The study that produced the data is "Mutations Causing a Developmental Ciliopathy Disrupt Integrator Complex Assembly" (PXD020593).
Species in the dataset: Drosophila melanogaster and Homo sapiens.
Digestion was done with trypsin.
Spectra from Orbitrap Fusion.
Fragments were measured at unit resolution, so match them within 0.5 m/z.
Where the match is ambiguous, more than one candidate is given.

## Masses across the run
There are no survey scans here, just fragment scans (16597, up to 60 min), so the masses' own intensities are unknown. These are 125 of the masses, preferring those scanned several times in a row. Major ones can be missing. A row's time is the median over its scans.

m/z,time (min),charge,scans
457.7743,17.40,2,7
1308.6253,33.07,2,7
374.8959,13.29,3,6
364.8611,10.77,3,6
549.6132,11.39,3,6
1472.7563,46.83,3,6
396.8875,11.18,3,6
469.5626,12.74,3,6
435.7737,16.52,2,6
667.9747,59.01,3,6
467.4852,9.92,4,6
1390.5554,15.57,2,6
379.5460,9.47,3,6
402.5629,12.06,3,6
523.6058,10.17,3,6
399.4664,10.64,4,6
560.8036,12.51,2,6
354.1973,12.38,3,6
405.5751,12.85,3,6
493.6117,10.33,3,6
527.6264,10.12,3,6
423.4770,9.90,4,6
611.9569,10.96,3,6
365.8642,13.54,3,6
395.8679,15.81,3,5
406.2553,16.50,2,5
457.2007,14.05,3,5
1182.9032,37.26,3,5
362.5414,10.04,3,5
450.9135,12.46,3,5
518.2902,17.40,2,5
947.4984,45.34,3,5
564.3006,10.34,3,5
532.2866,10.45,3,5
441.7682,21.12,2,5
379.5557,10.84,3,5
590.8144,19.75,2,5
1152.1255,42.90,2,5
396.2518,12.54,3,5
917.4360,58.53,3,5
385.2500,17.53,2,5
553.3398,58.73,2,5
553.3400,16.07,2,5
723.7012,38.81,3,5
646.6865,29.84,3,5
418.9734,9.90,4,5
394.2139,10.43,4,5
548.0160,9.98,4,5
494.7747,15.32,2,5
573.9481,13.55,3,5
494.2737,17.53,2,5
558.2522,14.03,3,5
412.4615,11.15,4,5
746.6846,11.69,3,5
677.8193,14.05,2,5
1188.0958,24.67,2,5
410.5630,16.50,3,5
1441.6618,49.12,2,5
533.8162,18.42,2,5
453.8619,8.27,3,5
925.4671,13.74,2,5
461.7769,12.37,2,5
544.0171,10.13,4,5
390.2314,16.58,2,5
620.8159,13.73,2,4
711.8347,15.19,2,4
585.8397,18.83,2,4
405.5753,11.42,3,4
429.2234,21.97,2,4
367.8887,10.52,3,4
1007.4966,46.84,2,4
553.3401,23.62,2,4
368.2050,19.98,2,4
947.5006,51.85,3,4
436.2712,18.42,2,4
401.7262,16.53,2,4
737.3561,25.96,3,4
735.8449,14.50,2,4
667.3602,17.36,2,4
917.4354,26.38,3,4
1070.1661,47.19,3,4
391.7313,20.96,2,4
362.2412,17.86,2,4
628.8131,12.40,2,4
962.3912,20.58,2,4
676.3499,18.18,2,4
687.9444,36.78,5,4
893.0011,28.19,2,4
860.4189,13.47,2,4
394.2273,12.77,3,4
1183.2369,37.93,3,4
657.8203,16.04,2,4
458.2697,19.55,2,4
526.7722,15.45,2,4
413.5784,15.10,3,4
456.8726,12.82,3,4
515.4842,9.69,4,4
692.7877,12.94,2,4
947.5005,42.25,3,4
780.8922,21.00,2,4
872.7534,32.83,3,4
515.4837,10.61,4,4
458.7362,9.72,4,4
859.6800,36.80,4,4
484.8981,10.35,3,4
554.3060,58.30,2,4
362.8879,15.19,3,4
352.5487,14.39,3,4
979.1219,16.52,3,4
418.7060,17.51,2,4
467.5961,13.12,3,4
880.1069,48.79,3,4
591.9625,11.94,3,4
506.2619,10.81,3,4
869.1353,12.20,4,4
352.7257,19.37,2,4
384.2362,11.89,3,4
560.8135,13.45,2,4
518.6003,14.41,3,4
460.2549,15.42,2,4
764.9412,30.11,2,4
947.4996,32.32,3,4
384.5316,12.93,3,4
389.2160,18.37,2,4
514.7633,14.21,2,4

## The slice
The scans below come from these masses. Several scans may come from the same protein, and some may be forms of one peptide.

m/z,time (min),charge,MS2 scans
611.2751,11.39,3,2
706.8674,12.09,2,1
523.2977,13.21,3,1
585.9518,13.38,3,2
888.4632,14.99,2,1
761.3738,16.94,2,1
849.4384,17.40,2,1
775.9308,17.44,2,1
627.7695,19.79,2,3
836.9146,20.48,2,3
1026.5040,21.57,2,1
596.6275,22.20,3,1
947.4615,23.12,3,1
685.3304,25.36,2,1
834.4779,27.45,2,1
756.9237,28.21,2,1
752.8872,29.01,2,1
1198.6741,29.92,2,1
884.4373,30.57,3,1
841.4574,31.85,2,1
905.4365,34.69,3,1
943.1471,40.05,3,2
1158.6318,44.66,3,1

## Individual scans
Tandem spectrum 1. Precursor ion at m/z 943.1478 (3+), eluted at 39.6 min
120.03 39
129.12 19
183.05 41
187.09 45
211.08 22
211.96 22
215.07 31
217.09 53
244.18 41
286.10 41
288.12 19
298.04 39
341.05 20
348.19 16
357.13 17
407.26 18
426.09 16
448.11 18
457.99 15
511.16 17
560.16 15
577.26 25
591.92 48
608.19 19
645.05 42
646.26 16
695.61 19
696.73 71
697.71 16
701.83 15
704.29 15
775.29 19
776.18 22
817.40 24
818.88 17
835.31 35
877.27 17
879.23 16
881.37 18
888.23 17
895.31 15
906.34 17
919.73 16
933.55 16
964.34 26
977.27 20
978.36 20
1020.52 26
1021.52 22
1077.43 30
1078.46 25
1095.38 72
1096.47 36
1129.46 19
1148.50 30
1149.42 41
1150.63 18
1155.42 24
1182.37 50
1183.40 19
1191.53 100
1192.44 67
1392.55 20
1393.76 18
Candidate sequences:
- DVAAPIHLFLNPFPISPNC[Carbamidomethyl]FEIGMK [0.99]
Protein: Tumor-supressor protein (l(3)mbt, O76931)
Fragment matches:
mz,ion
1191.53,b11
1095.38,y9
696.73,y12++
1192.44,b11 13C
1182.37,y10
591.92,y10++
187.09,a2
645.05,b12++
286.10,b3
120.03,Imm-F
1096.47,y9 13C
215.07,b2
1077.43,b10
964.34,b9
1078.46,b10 13C
577.26,y5
817.40,b8
1392.55,y12
1183.40,y10 13C
448.11,y4
906.34,b17-H2O++
357.13,b4
818.88,y14++
426.09,a5
704.29,b7
560.16,y5-NH3

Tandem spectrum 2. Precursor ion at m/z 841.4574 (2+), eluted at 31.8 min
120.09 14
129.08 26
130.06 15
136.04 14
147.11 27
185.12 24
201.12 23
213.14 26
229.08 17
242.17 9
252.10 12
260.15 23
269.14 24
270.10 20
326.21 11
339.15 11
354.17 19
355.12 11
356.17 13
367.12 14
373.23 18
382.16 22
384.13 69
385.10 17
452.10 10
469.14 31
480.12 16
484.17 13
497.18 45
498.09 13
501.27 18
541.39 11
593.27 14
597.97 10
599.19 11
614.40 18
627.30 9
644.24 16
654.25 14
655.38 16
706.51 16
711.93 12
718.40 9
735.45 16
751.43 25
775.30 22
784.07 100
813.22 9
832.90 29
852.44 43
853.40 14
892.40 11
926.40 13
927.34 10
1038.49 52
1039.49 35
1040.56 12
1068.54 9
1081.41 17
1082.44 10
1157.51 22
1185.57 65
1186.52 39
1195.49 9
Candidate sequences:
- DPGNIFWTHLQLLK [0.99]
Protein: DNA-binding protein Ets97D (Ets97D, Q04688)
Fragment matches:
mz,ion
784.07,y13++
384.13,b4
1185.57,y9
1038.49,y8
497.18,b5
852.44,y7
1186.52,y9 13C
1039.49,y8 13C
469.14,a5
147.11,y1
129.08,y1-H2O
213.14,b2
751.43,y6
185.12,a2
260.15,y2
270.10,b3
501.27,y4
614.40,y5
373.23,y3
385.10,b4 13C
644.24,b6
735.45,y12++
655.38,b11++
480.12,b5-NH3
853.40,y7 13C
593.27,y9++
367.12,b4-NH3
120.09,Imm-F
498.09,b5 13C
356.17,y3-NH3 or a4
252.10,b3-H2O
711.93,b12++
813.22,b7-NH3
1068.54,b9
627.30,b6-NH3
242.17,y2-H2O or a3

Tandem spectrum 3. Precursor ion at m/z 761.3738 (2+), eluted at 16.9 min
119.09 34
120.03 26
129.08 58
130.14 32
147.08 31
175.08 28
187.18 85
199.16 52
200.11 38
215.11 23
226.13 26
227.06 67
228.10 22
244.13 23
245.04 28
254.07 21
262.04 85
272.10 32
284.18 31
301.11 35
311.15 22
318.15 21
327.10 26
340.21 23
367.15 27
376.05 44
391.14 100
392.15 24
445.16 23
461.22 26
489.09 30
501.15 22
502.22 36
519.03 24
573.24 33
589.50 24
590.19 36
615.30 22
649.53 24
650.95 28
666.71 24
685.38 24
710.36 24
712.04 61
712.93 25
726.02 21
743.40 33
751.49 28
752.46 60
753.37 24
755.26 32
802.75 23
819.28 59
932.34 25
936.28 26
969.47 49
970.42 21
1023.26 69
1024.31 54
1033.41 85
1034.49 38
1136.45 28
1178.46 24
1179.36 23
Candidate sequences:
- TC[Carbamidomethyl]NITISNVQPM[Oxidation]K [0.99]
Protein: Tumor-supressor protein (l(3)mbt, O76931)
Fragment matches:
mz,ion
391.14,y3
262.04,b2
1033.41,y9
752.46,p-H2O++
819.28,y7
129.08,y1-H2O
376.05,b3
1034.49,y9 13C
590.19,b5
147.08,y1
489.09,b4
367.15,y6++
461.22,a4
932.34,y8
392.15,y3 13C
244.13,b2-H2O
501.15,y4-H2O

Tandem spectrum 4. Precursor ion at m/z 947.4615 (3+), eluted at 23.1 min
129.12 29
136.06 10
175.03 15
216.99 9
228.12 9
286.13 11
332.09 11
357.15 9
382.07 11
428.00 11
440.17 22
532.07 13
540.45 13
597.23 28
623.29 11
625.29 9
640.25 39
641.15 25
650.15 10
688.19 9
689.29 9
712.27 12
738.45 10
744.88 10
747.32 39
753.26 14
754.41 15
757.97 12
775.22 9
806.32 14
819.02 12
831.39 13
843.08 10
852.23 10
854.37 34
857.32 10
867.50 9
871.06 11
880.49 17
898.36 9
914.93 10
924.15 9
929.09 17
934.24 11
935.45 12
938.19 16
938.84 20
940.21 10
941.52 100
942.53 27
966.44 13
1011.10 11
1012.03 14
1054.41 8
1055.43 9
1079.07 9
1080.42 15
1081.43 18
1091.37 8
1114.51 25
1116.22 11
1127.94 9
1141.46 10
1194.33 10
Candidate sequences: no peptide assigned

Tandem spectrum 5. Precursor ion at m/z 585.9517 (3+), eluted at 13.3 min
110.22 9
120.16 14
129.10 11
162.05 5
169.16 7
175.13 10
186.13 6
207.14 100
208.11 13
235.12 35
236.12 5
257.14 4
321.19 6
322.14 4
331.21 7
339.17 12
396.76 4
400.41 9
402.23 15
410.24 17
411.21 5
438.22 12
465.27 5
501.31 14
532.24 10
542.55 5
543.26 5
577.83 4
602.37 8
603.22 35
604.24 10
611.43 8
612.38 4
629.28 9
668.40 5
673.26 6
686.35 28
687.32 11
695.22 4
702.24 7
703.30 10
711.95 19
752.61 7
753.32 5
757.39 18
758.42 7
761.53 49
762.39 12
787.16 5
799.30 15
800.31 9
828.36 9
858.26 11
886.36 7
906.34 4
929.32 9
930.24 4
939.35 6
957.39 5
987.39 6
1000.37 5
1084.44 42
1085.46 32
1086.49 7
Candidate sequences:
- SFVSNHPTSPVANNER [0.99]
Protein: Tumor-supressor protein (l(3)mbt, O76931)
Fragment matches:
mz,ion
207.14,a2
761.53,y14++
1084.44,y10
235.12,b2
603.22,y5
1085.46,y10 13C
711.95,y13++
799.30,y7
120.16,Imm-F
604.24,y5 13C
703.30,y13-NH3++ or y13-H2O++
175.13,y1
532.24,y4
110.22,Imm-H
400.41,y7++
800.31,y7 13C
611.43,y11++
602.37,y11-H2O++
886.36,y8
702.24,y6
987.39,y9
939.35,b9-H2O
668.40,y12++
957.39,b9
543.26,y10++

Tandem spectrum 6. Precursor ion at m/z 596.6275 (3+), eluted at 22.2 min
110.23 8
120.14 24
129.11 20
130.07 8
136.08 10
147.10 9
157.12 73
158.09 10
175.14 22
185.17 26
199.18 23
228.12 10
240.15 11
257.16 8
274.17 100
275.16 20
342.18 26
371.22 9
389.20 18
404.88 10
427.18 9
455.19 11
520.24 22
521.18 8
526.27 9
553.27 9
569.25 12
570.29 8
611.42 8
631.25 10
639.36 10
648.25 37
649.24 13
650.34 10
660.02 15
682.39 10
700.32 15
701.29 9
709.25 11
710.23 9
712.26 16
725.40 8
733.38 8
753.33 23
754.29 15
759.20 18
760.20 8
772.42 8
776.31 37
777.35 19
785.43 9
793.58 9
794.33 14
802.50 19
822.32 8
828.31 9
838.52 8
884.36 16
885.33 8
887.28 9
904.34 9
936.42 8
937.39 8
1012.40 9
Candidate sequences:
- ALFGHLNMQQQMDVR [0.99]
Protein: Tumor-supressor protein (l(3)mbt, O76931)
Fragment matches:
mz,ion
274.17,y2
157.12,a2 or y1-H2O
648.25,y5
776.31,y6
185.17,b2
120.14,Imm-F
753.33,b7
175.14,y1
520.24,y4
777.35,y6 13C
802.50,y13++
389.20,y3 or b4
884.36,b8
700.32,y11++ or b12++
649.24,y5 13C
639.36,b6
631.25,y5-NH3
904.34,y7
1012.40,b9
371.22,b4-H2O or y3-H2O
526.27,b5
521.18,y4 13C
611.42,a6
110.23,Imm-H
885.33,b8 13C
257.16,y2-NH3

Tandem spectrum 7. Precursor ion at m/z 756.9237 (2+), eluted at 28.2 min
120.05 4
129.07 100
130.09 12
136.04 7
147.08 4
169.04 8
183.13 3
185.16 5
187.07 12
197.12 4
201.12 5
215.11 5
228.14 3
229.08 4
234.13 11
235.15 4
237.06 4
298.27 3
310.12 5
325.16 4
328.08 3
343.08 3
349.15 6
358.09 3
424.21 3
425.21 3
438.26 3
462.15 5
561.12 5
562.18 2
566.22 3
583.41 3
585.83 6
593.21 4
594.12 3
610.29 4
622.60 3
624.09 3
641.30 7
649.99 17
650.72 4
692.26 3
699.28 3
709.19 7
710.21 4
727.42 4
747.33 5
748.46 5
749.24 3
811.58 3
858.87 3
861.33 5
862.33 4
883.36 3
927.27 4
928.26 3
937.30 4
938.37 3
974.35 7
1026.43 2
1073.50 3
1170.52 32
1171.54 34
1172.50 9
Candidate sequences:
- DVKPVLNWVLDSK [0.99]
Protein: DNA-binding protein Ets97D (Ets97D, Q04688)
Fragment matches:
mz,ion
129.07,y1-H2O
1170.52,y10
649.99,y11++
187.07,a2
234.13,y2
974.35,y8
349.15,y3
747.33,y6
861.33,y7
561.12,y5
215.11,b2
462.15,y4
197.12,b2-H2O
147.08,y1
325.16,b3-H2O
1073.50,y9
343.08,b3
562.18,y5 13C

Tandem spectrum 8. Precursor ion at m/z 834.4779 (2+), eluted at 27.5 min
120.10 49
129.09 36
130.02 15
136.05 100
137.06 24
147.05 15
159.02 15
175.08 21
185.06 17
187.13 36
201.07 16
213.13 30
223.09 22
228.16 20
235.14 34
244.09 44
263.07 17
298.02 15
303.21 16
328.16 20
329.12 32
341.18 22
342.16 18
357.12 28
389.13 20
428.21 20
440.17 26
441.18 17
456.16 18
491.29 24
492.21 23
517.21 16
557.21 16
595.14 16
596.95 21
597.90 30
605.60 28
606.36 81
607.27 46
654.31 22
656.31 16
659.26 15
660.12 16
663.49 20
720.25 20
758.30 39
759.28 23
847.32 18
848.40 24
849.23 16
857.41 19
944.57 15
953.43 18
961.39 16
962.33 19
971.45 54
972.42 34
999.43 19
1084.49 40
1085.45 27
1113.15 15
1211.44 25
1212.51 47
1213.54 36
Candidate sequences:
- GEGLVQINVQIQTIR [0.99]
Protein: DNA-binding protein Ets97D (Ets97D, Q04688)
Fragment matches:
mz,ion
971.45,y8
1212.51,y10
244.09,b3
1084.49,y9
758.30,y6
187.13,b2
1213.54,y10 13C
972.42,y8 13C
329.12,a4
357.12,b4
1085.45,y9 13C
759.28,y6 13C
175.08,y1
428.21,a5
389.13,y3
857.41,y7
953.43,y8-H2O
456.16,b5
656.31,y11++
517.21,y4
159.02,a2

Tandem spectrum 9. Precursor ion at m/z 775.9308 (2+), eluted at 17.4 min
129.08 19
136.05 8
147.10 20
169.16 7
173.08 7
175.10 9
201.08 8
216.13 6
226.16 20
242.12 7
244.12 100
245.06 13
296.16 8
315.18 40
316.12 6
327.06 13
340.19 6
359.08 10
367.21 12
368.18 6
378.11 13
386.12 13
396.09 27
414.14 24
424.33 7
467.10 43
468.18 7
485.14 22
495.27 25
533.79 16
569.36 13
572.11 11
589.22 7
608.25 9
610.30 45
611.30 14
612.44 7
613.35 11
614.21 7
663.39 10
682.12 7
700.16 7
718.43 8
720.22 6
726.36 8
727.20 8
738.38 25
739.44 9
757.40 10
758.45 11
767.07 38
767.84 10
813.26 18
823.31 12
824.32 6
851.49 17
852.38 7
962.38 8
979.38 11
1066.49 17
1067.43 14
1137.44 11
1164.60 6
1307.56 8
Candidate sequences:
- [Gln->pyro-Glu]-QNTSASQLKPVVAPK [0.99]
Protein: Tumor-supressor protein (l(3)mbt, O76931)
Fragment matches:
mz,ion
244.12,y2
610.30,y6
467.10,b5-H2O
315.18,y3
767.07,p-H2O++
396.09,b4-H2O
738.38,y7
495.27,y5-H2O
414.14,b4 or y4
485.14,b5
226.16,b2 or y2-H2O
147.10,y1
129.08,y1-H2O
813.26,b8
851.49,y8
1066.49,y10
533.79,y10++
1067.43,y10 13C
611.30,y6 13C
327.06,b3
386.12,a4
569.36,y11++ or b11++
613.35,y12++
572.11,b6
1137.44,b11
663.39,y13++
739.44,y7 13C
1307.56,b13
852.38,y8 13C
700.16,b7
682.12,b7-H2O

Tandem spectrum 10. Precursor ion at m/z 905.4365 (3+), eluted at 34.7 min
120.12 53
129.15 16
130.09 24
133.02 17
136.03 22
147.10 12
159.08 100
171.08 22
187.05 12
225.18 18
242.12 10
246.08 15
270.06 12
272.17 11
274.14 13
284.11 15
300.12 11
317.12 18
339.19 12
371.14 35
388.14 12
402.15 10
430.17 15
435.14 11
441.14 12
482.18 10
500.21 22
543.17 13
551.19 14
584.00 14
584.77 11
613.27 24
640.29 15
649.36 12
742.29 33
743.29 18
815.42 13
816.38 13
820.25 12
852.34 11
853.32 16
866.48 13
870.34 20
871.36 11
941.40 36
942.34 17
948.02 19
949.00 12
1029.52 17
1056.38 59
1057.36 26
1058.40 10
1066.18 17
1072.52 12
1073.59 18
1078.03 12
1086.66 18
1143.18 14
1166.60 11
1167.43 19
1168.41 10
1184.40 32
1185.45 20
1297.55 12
Candidate sequences:
- IGVC[Carbamidomethyl]LNYYTFWLQDAQELESHK [0.99]
Protein: DNA-binding protein Ets97D (Ets97D, Q04688)
Fragment matches:
mz,ion
159.08,Imm-W
1056.38,y9
120.12,Imm-F
941.40,y8
371.14,y3
742.29,y6
1184.40,y10
1057.36,y9 13C
613.27,y5
136.03,Imm-Y
171.08,b2
500.21,y4
1185.45,y10 13C
870.34,y7
948.02,y15++
1167.43,y10-NH3
1086.66,y17++
743.29,y6 13C
942.34,y8 13C
1029.52,y16++
853.32,y7-NH3
284.11,y2
430.17,b4
640.29,b6-NH3 or y11-H2O++
1143.18,y18++
543.17,b5
816.38,y13++
866.48,y14++
270.06,b3
820.25,b7
1297.55,y11
649.36,y11++
147.10,y1
852.34,y7-H2O
871.36,y7 13C
242.12,a3
402.15,a4
482.18,y4-H2O
1168.41,y10-NH3 13C

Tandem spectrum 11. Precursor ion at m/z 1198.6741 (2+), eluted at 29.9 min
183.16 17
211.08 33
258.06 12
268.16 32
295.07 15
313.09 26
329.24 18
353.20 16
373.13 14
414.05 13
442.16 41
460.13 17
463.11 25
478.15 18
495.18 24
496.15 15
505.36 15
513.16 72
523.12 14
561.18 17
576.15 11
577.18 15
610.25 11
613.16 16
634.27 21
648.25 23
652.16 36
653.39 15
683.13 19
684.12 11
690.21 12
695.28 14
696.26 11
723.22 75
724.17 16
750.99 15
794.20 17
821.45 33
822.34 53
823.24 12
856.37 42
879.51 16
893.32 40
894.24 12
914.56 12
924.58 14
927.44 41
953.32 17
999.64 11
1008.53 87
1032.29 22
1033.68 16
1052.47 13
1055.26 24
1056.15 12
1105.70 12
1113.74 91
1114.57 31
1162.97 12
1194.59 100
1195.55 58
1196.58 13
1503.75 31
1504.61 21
Candidate sequences:
- AVPLPSQEAPIVPAVAPVVTSPEK [0.99]
Protein: Tumor-supressor protein (l(3)mbt, O76931)
Fragment matches:
mz,ion
1194.59,y12
1113.74,y22++
1008.53,y20++ or y10-H2O
1195.55,y12 13C
822.34,b8
856.37,y8
927.44,y9
442.16,y4-H2O
893.32,b9
268.16,b3
1503.75,y15
1504.61,y15 13C
478.15,b5
460.13,y4
561.18,y5
353.20,a4
373.13,y3
894.24,b9 13C
823.24,b8 13C
258.06,y2-H2O
999.64,y20-H2O++

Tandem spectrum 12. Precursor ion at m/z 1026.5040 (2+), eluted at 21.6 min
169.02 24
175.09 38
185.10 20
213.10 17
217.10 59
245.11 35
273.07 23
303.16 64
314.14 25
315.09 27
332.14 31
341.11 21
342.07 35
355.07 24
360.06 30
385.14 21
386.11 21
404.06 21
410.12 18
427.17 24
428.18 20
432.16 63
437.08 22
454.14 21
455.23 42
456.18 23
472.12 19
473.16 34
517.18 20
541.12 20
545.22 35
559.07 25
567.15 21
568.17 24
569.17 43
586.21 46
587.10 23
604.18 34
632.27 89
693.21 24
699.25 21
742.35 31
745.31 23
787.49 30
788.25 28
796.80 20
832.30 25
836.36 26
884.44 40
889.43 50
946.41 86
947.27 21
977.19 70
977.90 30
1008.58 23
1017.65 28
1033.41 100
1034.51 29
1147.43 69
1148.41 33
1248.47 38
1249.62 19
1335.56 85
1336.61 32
Candidate sequences:
- IMSANSISTNSGGSLSLEQR [0.99]
Protein: DNA-binding protein Ets97D (Ets97D, Q04688)
Fragment matches:
mz,ion
1033.41,y10
632.27,y5
946.41,y9
1335.56,y13
1147.43,y11
303.16,y2
432.16,y3
217.10,a2
889.43,y8
586.21,b6-H2O
175.09,y1
1248.47,y12
245.11,b2
545.22,y4
604.18,b6
1148.41,y11 13C
1336.61,y13 13C
332.14,b3
1034.51,y10 13C
1017.65,p-H2O++
315.09,b3-NH3
314.14,b3-H2O
832.30,y7
745.31,y6
699.25,b7-H2O
947.27,y9 13C
385.14,b4-H2O
517.18,b5
1249.62,y12 13C

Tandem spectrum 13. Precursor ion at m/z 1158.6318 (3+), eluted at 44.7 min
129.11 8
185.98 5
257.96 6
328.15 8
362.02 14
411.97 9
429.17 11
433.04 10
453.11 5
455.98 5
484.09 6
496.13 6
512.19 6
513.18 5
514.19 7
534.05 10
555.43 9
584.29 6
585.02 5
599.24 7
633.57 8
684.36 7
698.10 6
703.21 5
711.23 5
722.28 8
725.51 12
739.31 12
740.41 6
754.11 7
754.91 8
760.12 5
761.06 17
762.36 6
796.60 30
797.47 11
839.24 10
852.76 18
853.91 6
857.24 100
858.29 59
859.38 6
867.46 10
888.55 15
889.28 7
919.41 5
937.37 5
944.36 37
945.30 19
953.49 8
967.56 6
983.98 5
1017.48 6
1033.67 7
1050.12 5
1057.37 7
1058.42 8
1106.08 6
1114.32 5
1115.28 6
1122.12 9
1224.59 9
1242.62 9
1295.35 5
Candidate sequences:
- INIADVLKPTEAALAALAEEVVGQLSPPETASQK [0.99]
Protein: DNA-binding protein Ets97D (Ets97D, Q04688)
Fragment matches:
mz,ion
857.24,y8
858.29,y8 13C
944.36,y9
796.60,b16++
945.30,y9 13C
852.76,b17++
761.06,b15++
888.55,b18++
362.02,y3
739.31,b7
725.51,b14++
429.17,y8++
433.04,y4
867.46,b8
839.24,y8-H2O or a8
534.05,y5
1242.62,y12
1224.59,y12-H2O
411.97,b4
633.57,b12++
722.28,b7-NH3
1057.37,y10
740.41,b7 13C
257.96,y2-NH3
1017.48,b20++
760.12,y7

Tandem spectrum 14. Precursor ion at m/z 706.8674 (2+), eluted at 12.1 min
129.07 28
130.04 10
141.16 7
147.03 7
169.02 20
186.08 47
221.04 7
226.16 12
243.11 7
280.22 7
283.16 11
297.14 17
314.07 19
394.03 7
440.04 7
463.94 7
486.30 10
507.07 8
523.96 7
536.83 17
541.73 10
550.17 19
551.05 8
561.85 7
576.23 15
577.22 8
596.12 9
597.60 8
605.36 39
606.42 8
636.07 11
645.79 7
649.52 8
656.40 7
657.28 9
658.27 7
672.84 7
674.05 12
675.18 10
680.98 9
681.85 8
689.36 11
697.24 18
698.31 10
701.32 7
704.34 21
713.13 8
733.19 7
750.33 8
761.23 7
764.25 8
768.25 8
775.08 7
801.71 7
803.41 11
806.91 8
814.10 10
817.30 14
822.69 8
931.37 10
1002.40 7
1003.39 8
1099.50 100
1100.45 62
Candidate sequences:
- GQQPANLQNSTVR [0.99]
Protein: Tumor-supressor protein (l(3)mbt, O76931)
Fragment matches:
mz,ion
1099.50,y10
1100.45,y10 13C
186.08,b2
605.36,y11-H2O++
704.34,y6
169.02,b2-NH3
314.07,b3
550.17,y10++
297.14,b3-NH3
576.23,y5
817.30,y7
931.37,y8
596.12,b6
1002.40,y9
394.03,b4-NH3

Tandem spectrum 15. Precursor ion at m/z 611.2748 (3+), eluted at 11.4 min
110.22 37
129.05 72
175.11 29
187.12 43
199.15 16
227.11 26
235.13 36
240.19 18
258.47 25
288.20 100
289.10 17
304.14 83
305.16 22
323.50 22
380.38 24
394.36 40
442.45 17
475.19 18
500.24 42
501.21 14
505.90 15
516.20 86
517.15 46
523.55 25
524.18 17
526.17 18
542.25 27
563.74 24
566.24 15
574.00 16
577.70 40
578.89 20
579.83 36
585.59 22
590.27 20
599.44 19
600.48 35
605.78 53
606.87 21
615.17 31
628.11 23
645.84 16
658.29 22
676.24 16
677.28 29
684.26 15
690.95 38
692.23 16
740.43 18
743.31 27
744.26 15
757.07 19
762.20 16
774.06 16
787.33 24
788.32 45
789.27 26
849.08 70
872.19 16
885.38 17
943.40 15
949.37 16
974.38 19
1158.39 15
Candidate sequences:
- QMQKEEDAEQVPDER [0.99]
Protein: Tumor-supressor protein (l(3)mbt, O76931)
Fragment matches:
mz,ion
516.20,y4 or b4
304.14,y2
615.17,y5
175.11,y1
743.31,y6
787.33,y13++
943.40,y8
744.26,y6 13C

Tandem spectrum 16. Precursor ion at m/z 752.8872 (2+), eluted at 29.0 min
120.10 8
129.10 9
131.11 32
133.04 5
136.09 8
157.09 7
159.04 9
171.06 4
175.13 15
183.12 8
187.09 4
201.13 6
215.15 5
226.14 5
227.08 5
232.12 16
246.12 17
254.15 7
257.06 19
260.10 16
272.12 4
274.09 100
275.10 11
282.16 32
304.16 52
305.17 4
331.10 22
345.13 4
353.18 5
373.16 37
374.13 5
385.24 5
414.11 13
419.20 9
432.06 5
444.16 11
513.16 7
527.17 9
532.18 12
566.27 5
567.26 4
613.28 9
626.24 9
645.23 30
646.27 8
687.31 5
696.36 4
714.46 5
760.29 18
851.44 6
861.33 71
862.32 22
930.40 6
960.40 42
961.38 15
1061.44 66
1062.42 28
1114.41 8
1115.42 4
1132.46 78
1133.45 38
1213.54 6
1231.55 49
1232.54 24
Candidate sequences:
- IC[Carbamidomethyl]VATVTDILDER [0.99]
Protein: Tumor-supressor protein (l(3)mbt, O76931)
Fragment matches:
mz,ion
274.09,b2
1132.46,y10
861.33,y7
1061.44,y9
304.16,y2
1231.55,y11
960.40,y8
1133.45,y10 13C
373.16,b3
645.23,y5
1062.42,y9 13C
1232.54,y11 13C
862.32,y7 13C
257.06,b2-NH3
760.29,y6
246.12,a2
961.38,y8 13C
175.13,y1
532.18,y4
444.16,b4
419.20,y3
527.17,b5-H2O
626.24,b6-H2O
1114.41,y10-H2O
646.27,y5 13C
157.09,y1-H2O
1213.54,y11-H2O
374.13,b3 13C
687.31,y12-H2O++
345.13,a3
696.36,y12++

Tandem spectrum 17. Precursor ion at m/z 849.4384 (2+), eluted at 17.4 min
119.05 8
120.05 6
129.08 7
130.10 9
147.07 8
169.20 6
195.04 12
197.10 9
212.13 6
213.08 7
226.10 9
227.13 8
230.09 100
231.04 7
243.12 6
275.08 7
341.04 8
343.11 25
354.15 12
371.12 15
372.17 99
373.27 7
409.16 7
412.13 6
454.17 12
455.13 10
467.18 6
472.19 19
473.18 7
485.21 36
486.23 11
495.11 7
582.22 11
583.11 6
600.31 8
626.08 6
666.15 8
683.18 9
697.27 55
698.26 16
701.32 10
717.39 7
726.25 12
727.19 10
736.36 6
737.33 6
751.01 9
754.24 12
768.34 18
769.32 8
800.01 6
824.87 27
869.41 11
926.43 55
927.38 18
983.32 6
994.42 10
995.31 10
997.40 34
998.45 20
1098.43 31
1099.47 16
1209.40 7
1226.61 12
Candidate sequences:
- TQLEQTAGTAPDLPQK [0.99]
Protein: Tumor-supressor protein (l(3)mbt, O76931)
Fragment matches:
mz,ion
230.09,b2
372.17,y3
697.27,y6
926.43,y9
485.21,y4
997.40,y10
1098.43,y11 or b11
343.11,b3
998.45,y10 13C
472.19,b4
927.38,y9 13C
768.34,y7
698.26,y6 13C
354.15,y3-H2O
454.17,b4-H2O
1226.61,y12
754.24,b7-H2O
582.22,b5-H2O or y5-H2O
869.41,y8
486.23,y4 13C
701.32,b6
683.18,b6-H2O
130.10,y1-NH3
769.32,y7 13C
147.07,y1
373.27,y3 13C
473.18,b4 13C
129.08,y1-H2O
275.08,y2
213.08,b2-NH3
212.13,b2-H2O
983.32,b10-H2O
467.18,y4-H2O

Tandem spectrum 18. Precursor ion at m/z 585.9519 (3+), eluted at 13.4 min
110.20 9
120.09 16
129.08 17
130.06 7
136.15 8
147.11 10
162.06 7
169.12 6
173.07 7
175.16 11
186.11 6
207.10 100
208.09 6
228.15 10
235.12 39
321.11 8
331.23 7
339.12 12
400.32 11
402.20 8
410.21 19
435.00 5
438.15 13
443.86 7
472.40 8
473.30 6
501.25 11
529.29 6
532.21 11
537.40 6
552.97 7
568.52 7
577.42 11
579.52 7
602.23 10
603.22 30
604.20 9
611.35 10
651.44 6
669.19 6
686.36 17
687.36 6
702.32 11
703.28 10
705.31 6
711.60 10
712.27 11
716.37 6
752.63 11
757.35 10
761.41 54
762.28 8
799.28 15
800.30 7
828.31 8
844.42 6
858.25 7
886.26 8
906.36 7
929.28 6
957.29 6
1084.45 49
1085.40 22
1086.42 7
Same precursor as scan 5 and at about the same time. Recurring here: that scan's y6, y7, y7++, y8, y10, y11++, y13++ and y14++.
Candidate sequences:
- SFVSNHPTSPVANNER [0.99]
Protein: Tumor-supressor protein (l(3)mbt, O76931)
Fragment matches:
mz,ion
207.10,a2
761.41,y14++
1084.45,y10
235.12,b2
603.22,y5
1085.40,y10 13C
120.09,Imm-F
799.28,y7
400.32,y7++
175.16,y1
702.32,y6
712.27,y13++
577.42,b11++
532.21,y4
611.35,y11++
602.23,y11-H2O++
604.20,y5 13C
886.26,y8
443.86,y8++
800.30,y7 13C
957.29,b9

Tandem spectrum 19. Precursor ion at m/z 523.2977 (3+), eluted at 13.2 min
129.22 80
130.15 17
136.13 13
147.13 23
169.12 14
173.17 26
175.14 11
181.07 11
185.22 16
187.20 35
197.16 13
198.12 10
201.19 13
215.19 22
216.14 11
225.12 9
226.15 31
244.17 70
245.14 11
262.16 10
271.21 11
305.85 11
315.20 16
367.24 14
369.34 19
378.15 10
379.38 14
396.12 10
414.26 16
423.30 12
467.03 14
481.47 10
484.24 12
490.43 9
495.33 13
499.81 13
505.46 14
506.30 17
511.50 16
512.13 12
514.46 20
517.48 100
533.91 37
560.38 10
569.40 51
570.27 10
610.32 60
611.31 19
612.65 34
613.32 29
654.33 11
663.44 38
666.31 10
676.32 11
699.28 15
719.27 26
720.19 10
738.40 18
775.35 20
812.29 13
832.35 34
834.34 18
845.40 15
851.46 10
Compared with scan 9, this peptide measures about 17.02 Da heavier. Shared peaks include that scan's y1, y2, y3, y6, y7, y10++ and y13++.
Candidate sequences:
- QNTSASQLKPVVAPK [0.99]
Protein: Tumor-supressor protein (l(3)mbt, O76931)
Fragment matches:
mz,ion
517.48,p-H2O+++
244.17,y2
610.32,y6
569.40,y11++
663.44,y13++
533.91,y10++
612.65,y12++
226.15,y2-H2O
147.13,y1
611.31,y6 13C
738.40,y7
414.26,y4
315.20,y3
699.28,b7-H2O
495.33,y5-H2O
484.24,b5-H2O
305.85,y6++
225.12,b2-H2O
490.43,y9++

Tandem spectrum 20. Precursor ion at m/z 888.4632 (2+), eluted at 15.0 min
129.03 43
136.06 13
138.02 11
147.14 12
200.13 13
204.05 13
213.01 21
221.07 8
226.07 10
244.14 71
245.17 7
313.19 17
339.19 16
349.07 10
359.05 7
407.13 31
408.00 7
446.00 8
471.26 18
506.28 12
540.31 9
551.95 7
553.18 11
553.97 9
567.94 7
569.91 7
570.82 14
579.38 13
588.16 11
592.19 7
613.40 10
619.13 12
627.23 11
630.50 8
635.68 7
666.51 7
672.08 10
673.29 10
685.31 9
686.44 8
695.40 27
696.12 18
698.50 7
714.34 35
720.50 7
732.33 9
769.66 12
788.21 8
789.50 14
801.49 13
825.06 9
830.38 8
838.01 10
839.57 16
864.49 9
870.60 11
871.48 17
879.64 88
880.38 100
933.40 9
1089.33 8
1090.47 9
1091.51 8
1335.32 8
Candidate sequences:
- QAIKEDSQQEIVYPK [0.99]
Protein: Tumor-supressor protein (l(3)mbt, O76931)
Fragment matches:
mz,ion
880.38,p-NH3++
879.64,p-H2O++
244.14,y2
129.03,y1-H2O
407.13,y3
313.19,b3
200.13,b2
579.38,b10++
136.06,Imm-Y
147.14,y1
506.28,y4
553.18,b5-NH3
226.07,y2-H2O
732.33,y12++
685.31,b6
408.00,y3 13C

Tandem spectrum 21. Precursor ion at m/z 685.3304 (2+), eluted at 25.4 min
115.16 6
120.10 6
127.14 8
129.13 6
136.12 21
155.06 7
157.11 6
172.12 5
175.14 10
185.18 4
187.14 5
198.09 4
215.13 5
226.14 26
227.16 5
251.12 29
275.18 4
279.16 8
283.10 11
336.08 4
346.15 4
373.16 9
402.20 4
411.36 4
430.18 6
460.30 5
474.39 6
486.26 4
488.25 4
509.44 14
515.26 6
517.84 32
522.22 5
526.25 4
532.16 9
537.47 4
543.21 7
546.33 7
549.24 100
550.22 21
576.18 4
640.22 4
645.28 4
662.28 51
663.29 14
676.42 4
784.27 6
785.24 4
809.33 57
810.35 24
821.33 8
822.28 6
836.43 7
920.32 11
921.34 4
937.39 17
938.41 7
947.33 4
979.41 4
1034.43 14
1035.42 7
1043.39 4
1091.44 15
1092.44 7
Candidate sequences:
- DYGPQFLPNYR [0.99]
Protein: Tumor-supressor protein (l(3)mbt, O76931)
Fragment matches:
mz,ion
549.24,y4
809.33,y6
662.28,y5
517.84,y8++
251.12,a2
810.35,y6 13C
550.22,y4 13C
136.12,Imm-Y
937.39,y7
1091.44,y9
1034.43,y8
663.29,y5 13C
920.32,y7-NH3
175.14,y1
532.16,y4-NH3
279.16,b2
821.33,b7
1092.44,y9 13C
1035.42,y8 13C
938.41,y7 13C
543.21,b5-H2O
546.33,y9++
120.10,Imm-F
157.11,y1-H2O
336.08,b3
921.34,y7-NH3 13C
645.28,y5-NH3
676.42,p-H2O++

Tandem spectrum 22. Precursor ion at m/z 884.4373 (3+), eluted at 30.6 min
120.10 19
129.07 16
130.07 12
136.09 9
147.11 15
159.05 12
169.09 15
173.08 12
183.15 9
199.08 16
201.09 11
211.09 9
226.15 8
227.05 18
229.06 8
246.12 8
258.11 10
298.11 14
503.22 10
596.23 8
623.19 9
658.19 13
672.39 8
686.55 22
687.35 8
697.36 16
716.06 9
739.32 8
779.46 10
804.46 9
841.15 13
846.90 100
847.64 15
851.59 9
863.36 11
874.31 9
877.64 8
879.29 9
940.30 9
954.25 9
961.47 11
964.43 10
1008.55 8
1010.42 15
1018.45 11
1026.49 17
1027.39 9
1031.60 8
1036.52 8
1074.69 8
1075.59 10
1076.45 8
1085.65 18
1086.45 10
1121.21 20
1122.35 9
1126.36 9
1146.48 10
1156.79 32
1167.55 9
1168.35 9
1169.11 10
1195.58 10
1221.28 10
Candidate sequences:
- IPEAANEWTHAHVTYWLEWAVK [0.99]
Protein: DNA-binding protein Ets97D (Ets97D, Q04688)
Fragment matches:
mz,ion
846.90,y21+++
1156.79,y19++
1121.21,y18++
1085.65,y17++
697.36,a7
129.07,y1-H2O
1010.42,b17++
147.11,y1
159.05,Imm-W
779.46,b14++
1221.28,y20++
1195.58,y9
964.43,y15++
503.22,y4
1168.35,b19++
211.09,b2
136.09,Imm-Y
183.15,a2
954.25,b16++
246.12,y2
229.06,y2-NH3
596.23,b6

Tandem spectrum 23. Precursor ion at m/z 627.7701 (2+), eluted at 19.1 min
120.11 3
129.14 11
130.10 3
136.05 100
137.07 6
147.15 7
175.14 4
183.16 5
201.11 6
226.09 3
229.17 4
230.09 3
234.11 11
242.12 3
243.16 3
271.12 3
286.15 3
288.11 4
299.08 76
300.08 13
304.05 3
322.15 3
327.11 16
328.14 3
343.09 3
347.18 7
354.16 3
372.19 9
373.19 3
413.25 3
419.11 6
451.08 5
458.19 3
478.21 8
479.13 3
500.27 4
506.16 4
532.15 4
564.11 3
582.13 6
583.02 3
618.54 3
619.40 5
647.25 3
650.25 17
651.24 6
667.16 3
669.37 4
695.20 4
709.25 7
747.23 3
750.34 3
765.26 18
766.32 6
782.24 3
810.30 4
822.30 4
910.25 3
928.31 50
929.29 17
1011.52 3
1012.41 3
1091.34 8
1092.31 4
Candidate sequences:
- YYYDGDMISK [0.99]
Protein: DNA-binding protein Ets97D (Ets97D, Q04688)
Fragment matches:
mz,ion
299.08,a2
928.31,y8
765.26,y7
650.25,y6
929.29,y8 13C
327.11,b2
129.14,y1-H2O
234.11,y2
1091.34,y9
478.21,y4
347.18,y3
147.15,y1
766.32,y7 13C
651.24,y6 13C
1092.31,y9 13C
910.25,y8-H2O
479.13,y4 13C
747.23,y7-H2O

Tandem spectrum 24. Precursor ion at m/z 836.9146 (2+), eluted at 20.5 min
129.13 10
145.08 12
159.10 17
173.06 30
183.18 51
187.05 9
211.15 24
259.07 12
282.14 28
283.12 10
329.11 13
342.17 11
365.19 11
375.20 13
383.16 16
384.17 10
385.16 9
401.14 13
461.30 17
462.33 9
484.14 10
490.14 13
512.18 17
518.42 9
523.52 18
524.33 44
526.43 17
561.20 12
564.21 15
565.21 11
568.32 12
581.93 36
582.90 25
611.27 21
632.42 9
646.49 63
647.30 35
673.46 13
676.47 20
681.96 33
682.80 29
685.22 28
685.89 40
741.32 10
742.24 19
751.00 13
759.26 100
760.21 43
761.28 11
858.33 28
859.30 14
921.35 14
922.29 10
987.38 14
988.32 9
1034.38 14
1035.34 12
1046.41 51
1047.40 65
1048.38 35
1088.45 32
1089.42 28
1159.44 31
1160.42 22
Candidate sequences:
- TAMPIATEVPTADNNK [0.99]
Protein: Tumor-supressor protein (l(3)mbt, O76931)
Fragment matches:
mz,ion
759.26,y7
760.21,y7 13C
1088.45,y10
1159.44,y11
173.06,b2
858.33,y8
685.22,y13++
1160.42,y11 13C
742.24,y7-NH3
383.16,b4-H2O
987.38,y9
859.30,y8 13C
751.00,y14++
490.14,y4
375.20,y3
401.14,b4
561.20,y5
145.08,a2
988.32,y9 13C

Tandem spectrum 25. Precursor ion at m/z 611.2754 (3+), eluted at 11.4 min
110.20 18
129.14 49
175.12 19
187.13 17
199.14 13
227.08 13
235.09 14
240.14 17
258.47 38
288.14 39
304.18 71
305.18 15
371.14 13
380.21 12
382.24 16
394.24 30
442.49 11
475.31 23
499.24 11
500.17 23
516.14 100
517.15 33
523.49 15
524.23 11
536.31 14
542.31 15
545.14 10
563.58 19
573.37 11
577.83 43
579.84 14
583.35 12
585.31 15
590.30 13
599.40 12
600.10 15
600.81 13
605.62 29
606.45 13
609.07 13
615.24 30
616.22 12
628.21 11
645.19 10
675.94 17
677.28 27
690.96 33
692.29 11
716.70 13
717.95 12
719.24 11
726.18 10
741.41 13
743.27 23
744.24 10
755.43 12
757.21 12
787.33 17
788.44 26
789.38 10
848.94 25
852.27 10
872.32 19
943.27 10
The same precursor as scan 15 and at about the same time. Recurring here: scan 15's y1, y2, y5, y6 and y13++.
Candidate sequences:
- QMQKEEDAEQVPDER [0.99]
Protein: Tumor-supressor protein (l(3)mbt, O76931)
Fragment matches:
mz,ion
516.14,y4 or b4
304.18,y2
258.47,b4++ or y4++
615.24,y5
743.27,y6
175.12,y1
872.32,y7
787.33,y13++
536.31,b9-H2O++
757.21,b6-NH3
616.22,y5 13C
628.21,b5-NH3
852.27,y14++
744.24,y6 13C
545.14,b9++
645.19,b5
943.27,y8 or b8-NH3

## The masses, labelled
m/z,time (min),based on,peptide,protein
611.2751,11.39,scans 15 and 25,QMQKEEDAEQVPDER,l(3)mbt
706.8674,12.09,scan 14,GQQPANLQNSTVR,l(3)mbt
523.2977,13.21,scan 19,QNTSASQLKPVVAPK,l(3)mbt
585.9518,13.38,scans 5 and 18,SFVSNHPTSPVANNER,l(3)mbt
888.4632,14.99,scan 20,QAIKEDSQQEIVYPK,l(3)mbt
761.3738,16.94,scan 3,TC[Carbamidomethyl]NITISNVQPM[Oxidation]K,l(3)mbt
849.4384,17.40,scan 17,TQLEQTAGTAPDLPQK,l(3)mbt
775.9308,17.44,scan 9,[Gln->pyro-Glu]-QNTSASQLKPVVAPK,l(3)mbt
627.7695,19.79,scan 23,YYYDGDMISK,Ets97D
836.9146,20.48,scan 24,TAMPIATEVPTADNNK,l(3)mbt
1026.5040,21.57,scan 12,IMSANSISTNSGGSLSLEQR,Ets97D
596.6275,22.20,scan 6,ALFGHLNMQQQMDVR,l(3)mbt
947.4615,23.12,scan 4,unassigned,-
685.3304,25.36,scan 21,DYGPQFLPNYR,l(3)mbt
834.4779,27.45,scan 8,GEGLVQINVQIQTIR,Ets97D
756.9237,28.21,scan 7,DVKPVLNWVLDSK,Ets97D
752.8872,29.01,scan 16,IC[Carbamidomethyl]VATVTDILDER,l(3)mbt
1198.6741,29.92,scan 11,AVPLPSQEAPIVPAVAPVVTSPEK,l(3)mbt
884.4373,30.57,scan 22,IPEAANEWTHAHVTYWLEWAVK,Ets97D
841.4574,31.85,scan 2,DPGNIFWTHLQLLK,Ets97D
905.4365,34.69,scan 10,IGVC[Carbamidomethyl]LNYYTFWLQDAQELESHK,Ets97D
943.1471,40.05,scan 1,DVAAPIHLFLNPFPISPNC[Carbamidomethyl]FEIGMK,l(3)mbt
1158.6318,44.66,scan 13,INIADVLKPTEAALAALAEEVVGQLSPPETASQK,Ets97D

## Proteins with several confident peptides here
- Scans 1, 3, 5, 6, 9, 11, 14, 15, 16, 17, 18, 19, 20, 21, 24 and 25: 13 peptides of Tumor-supressor protein (l(3)mbt, O76931). These scans cover residues 76-88, 294-324, 337-360, 433-448, 670-682, 774-789, 831-855, 943-957, 977-989, 1209-1223, 1247-1261 and 1272-1282 of its 1477 residues.
- Scans 2, 7, 8, 10, 12, 13, 22 and 23: 8 peptides of DNA-binding protein Ets97D (Ets97D, Q04688). These scans cover residues 67-88, 97-111, 114-147, 176-188, 198-219, 253-266, 289-308 and 406-415 of its 464 residues.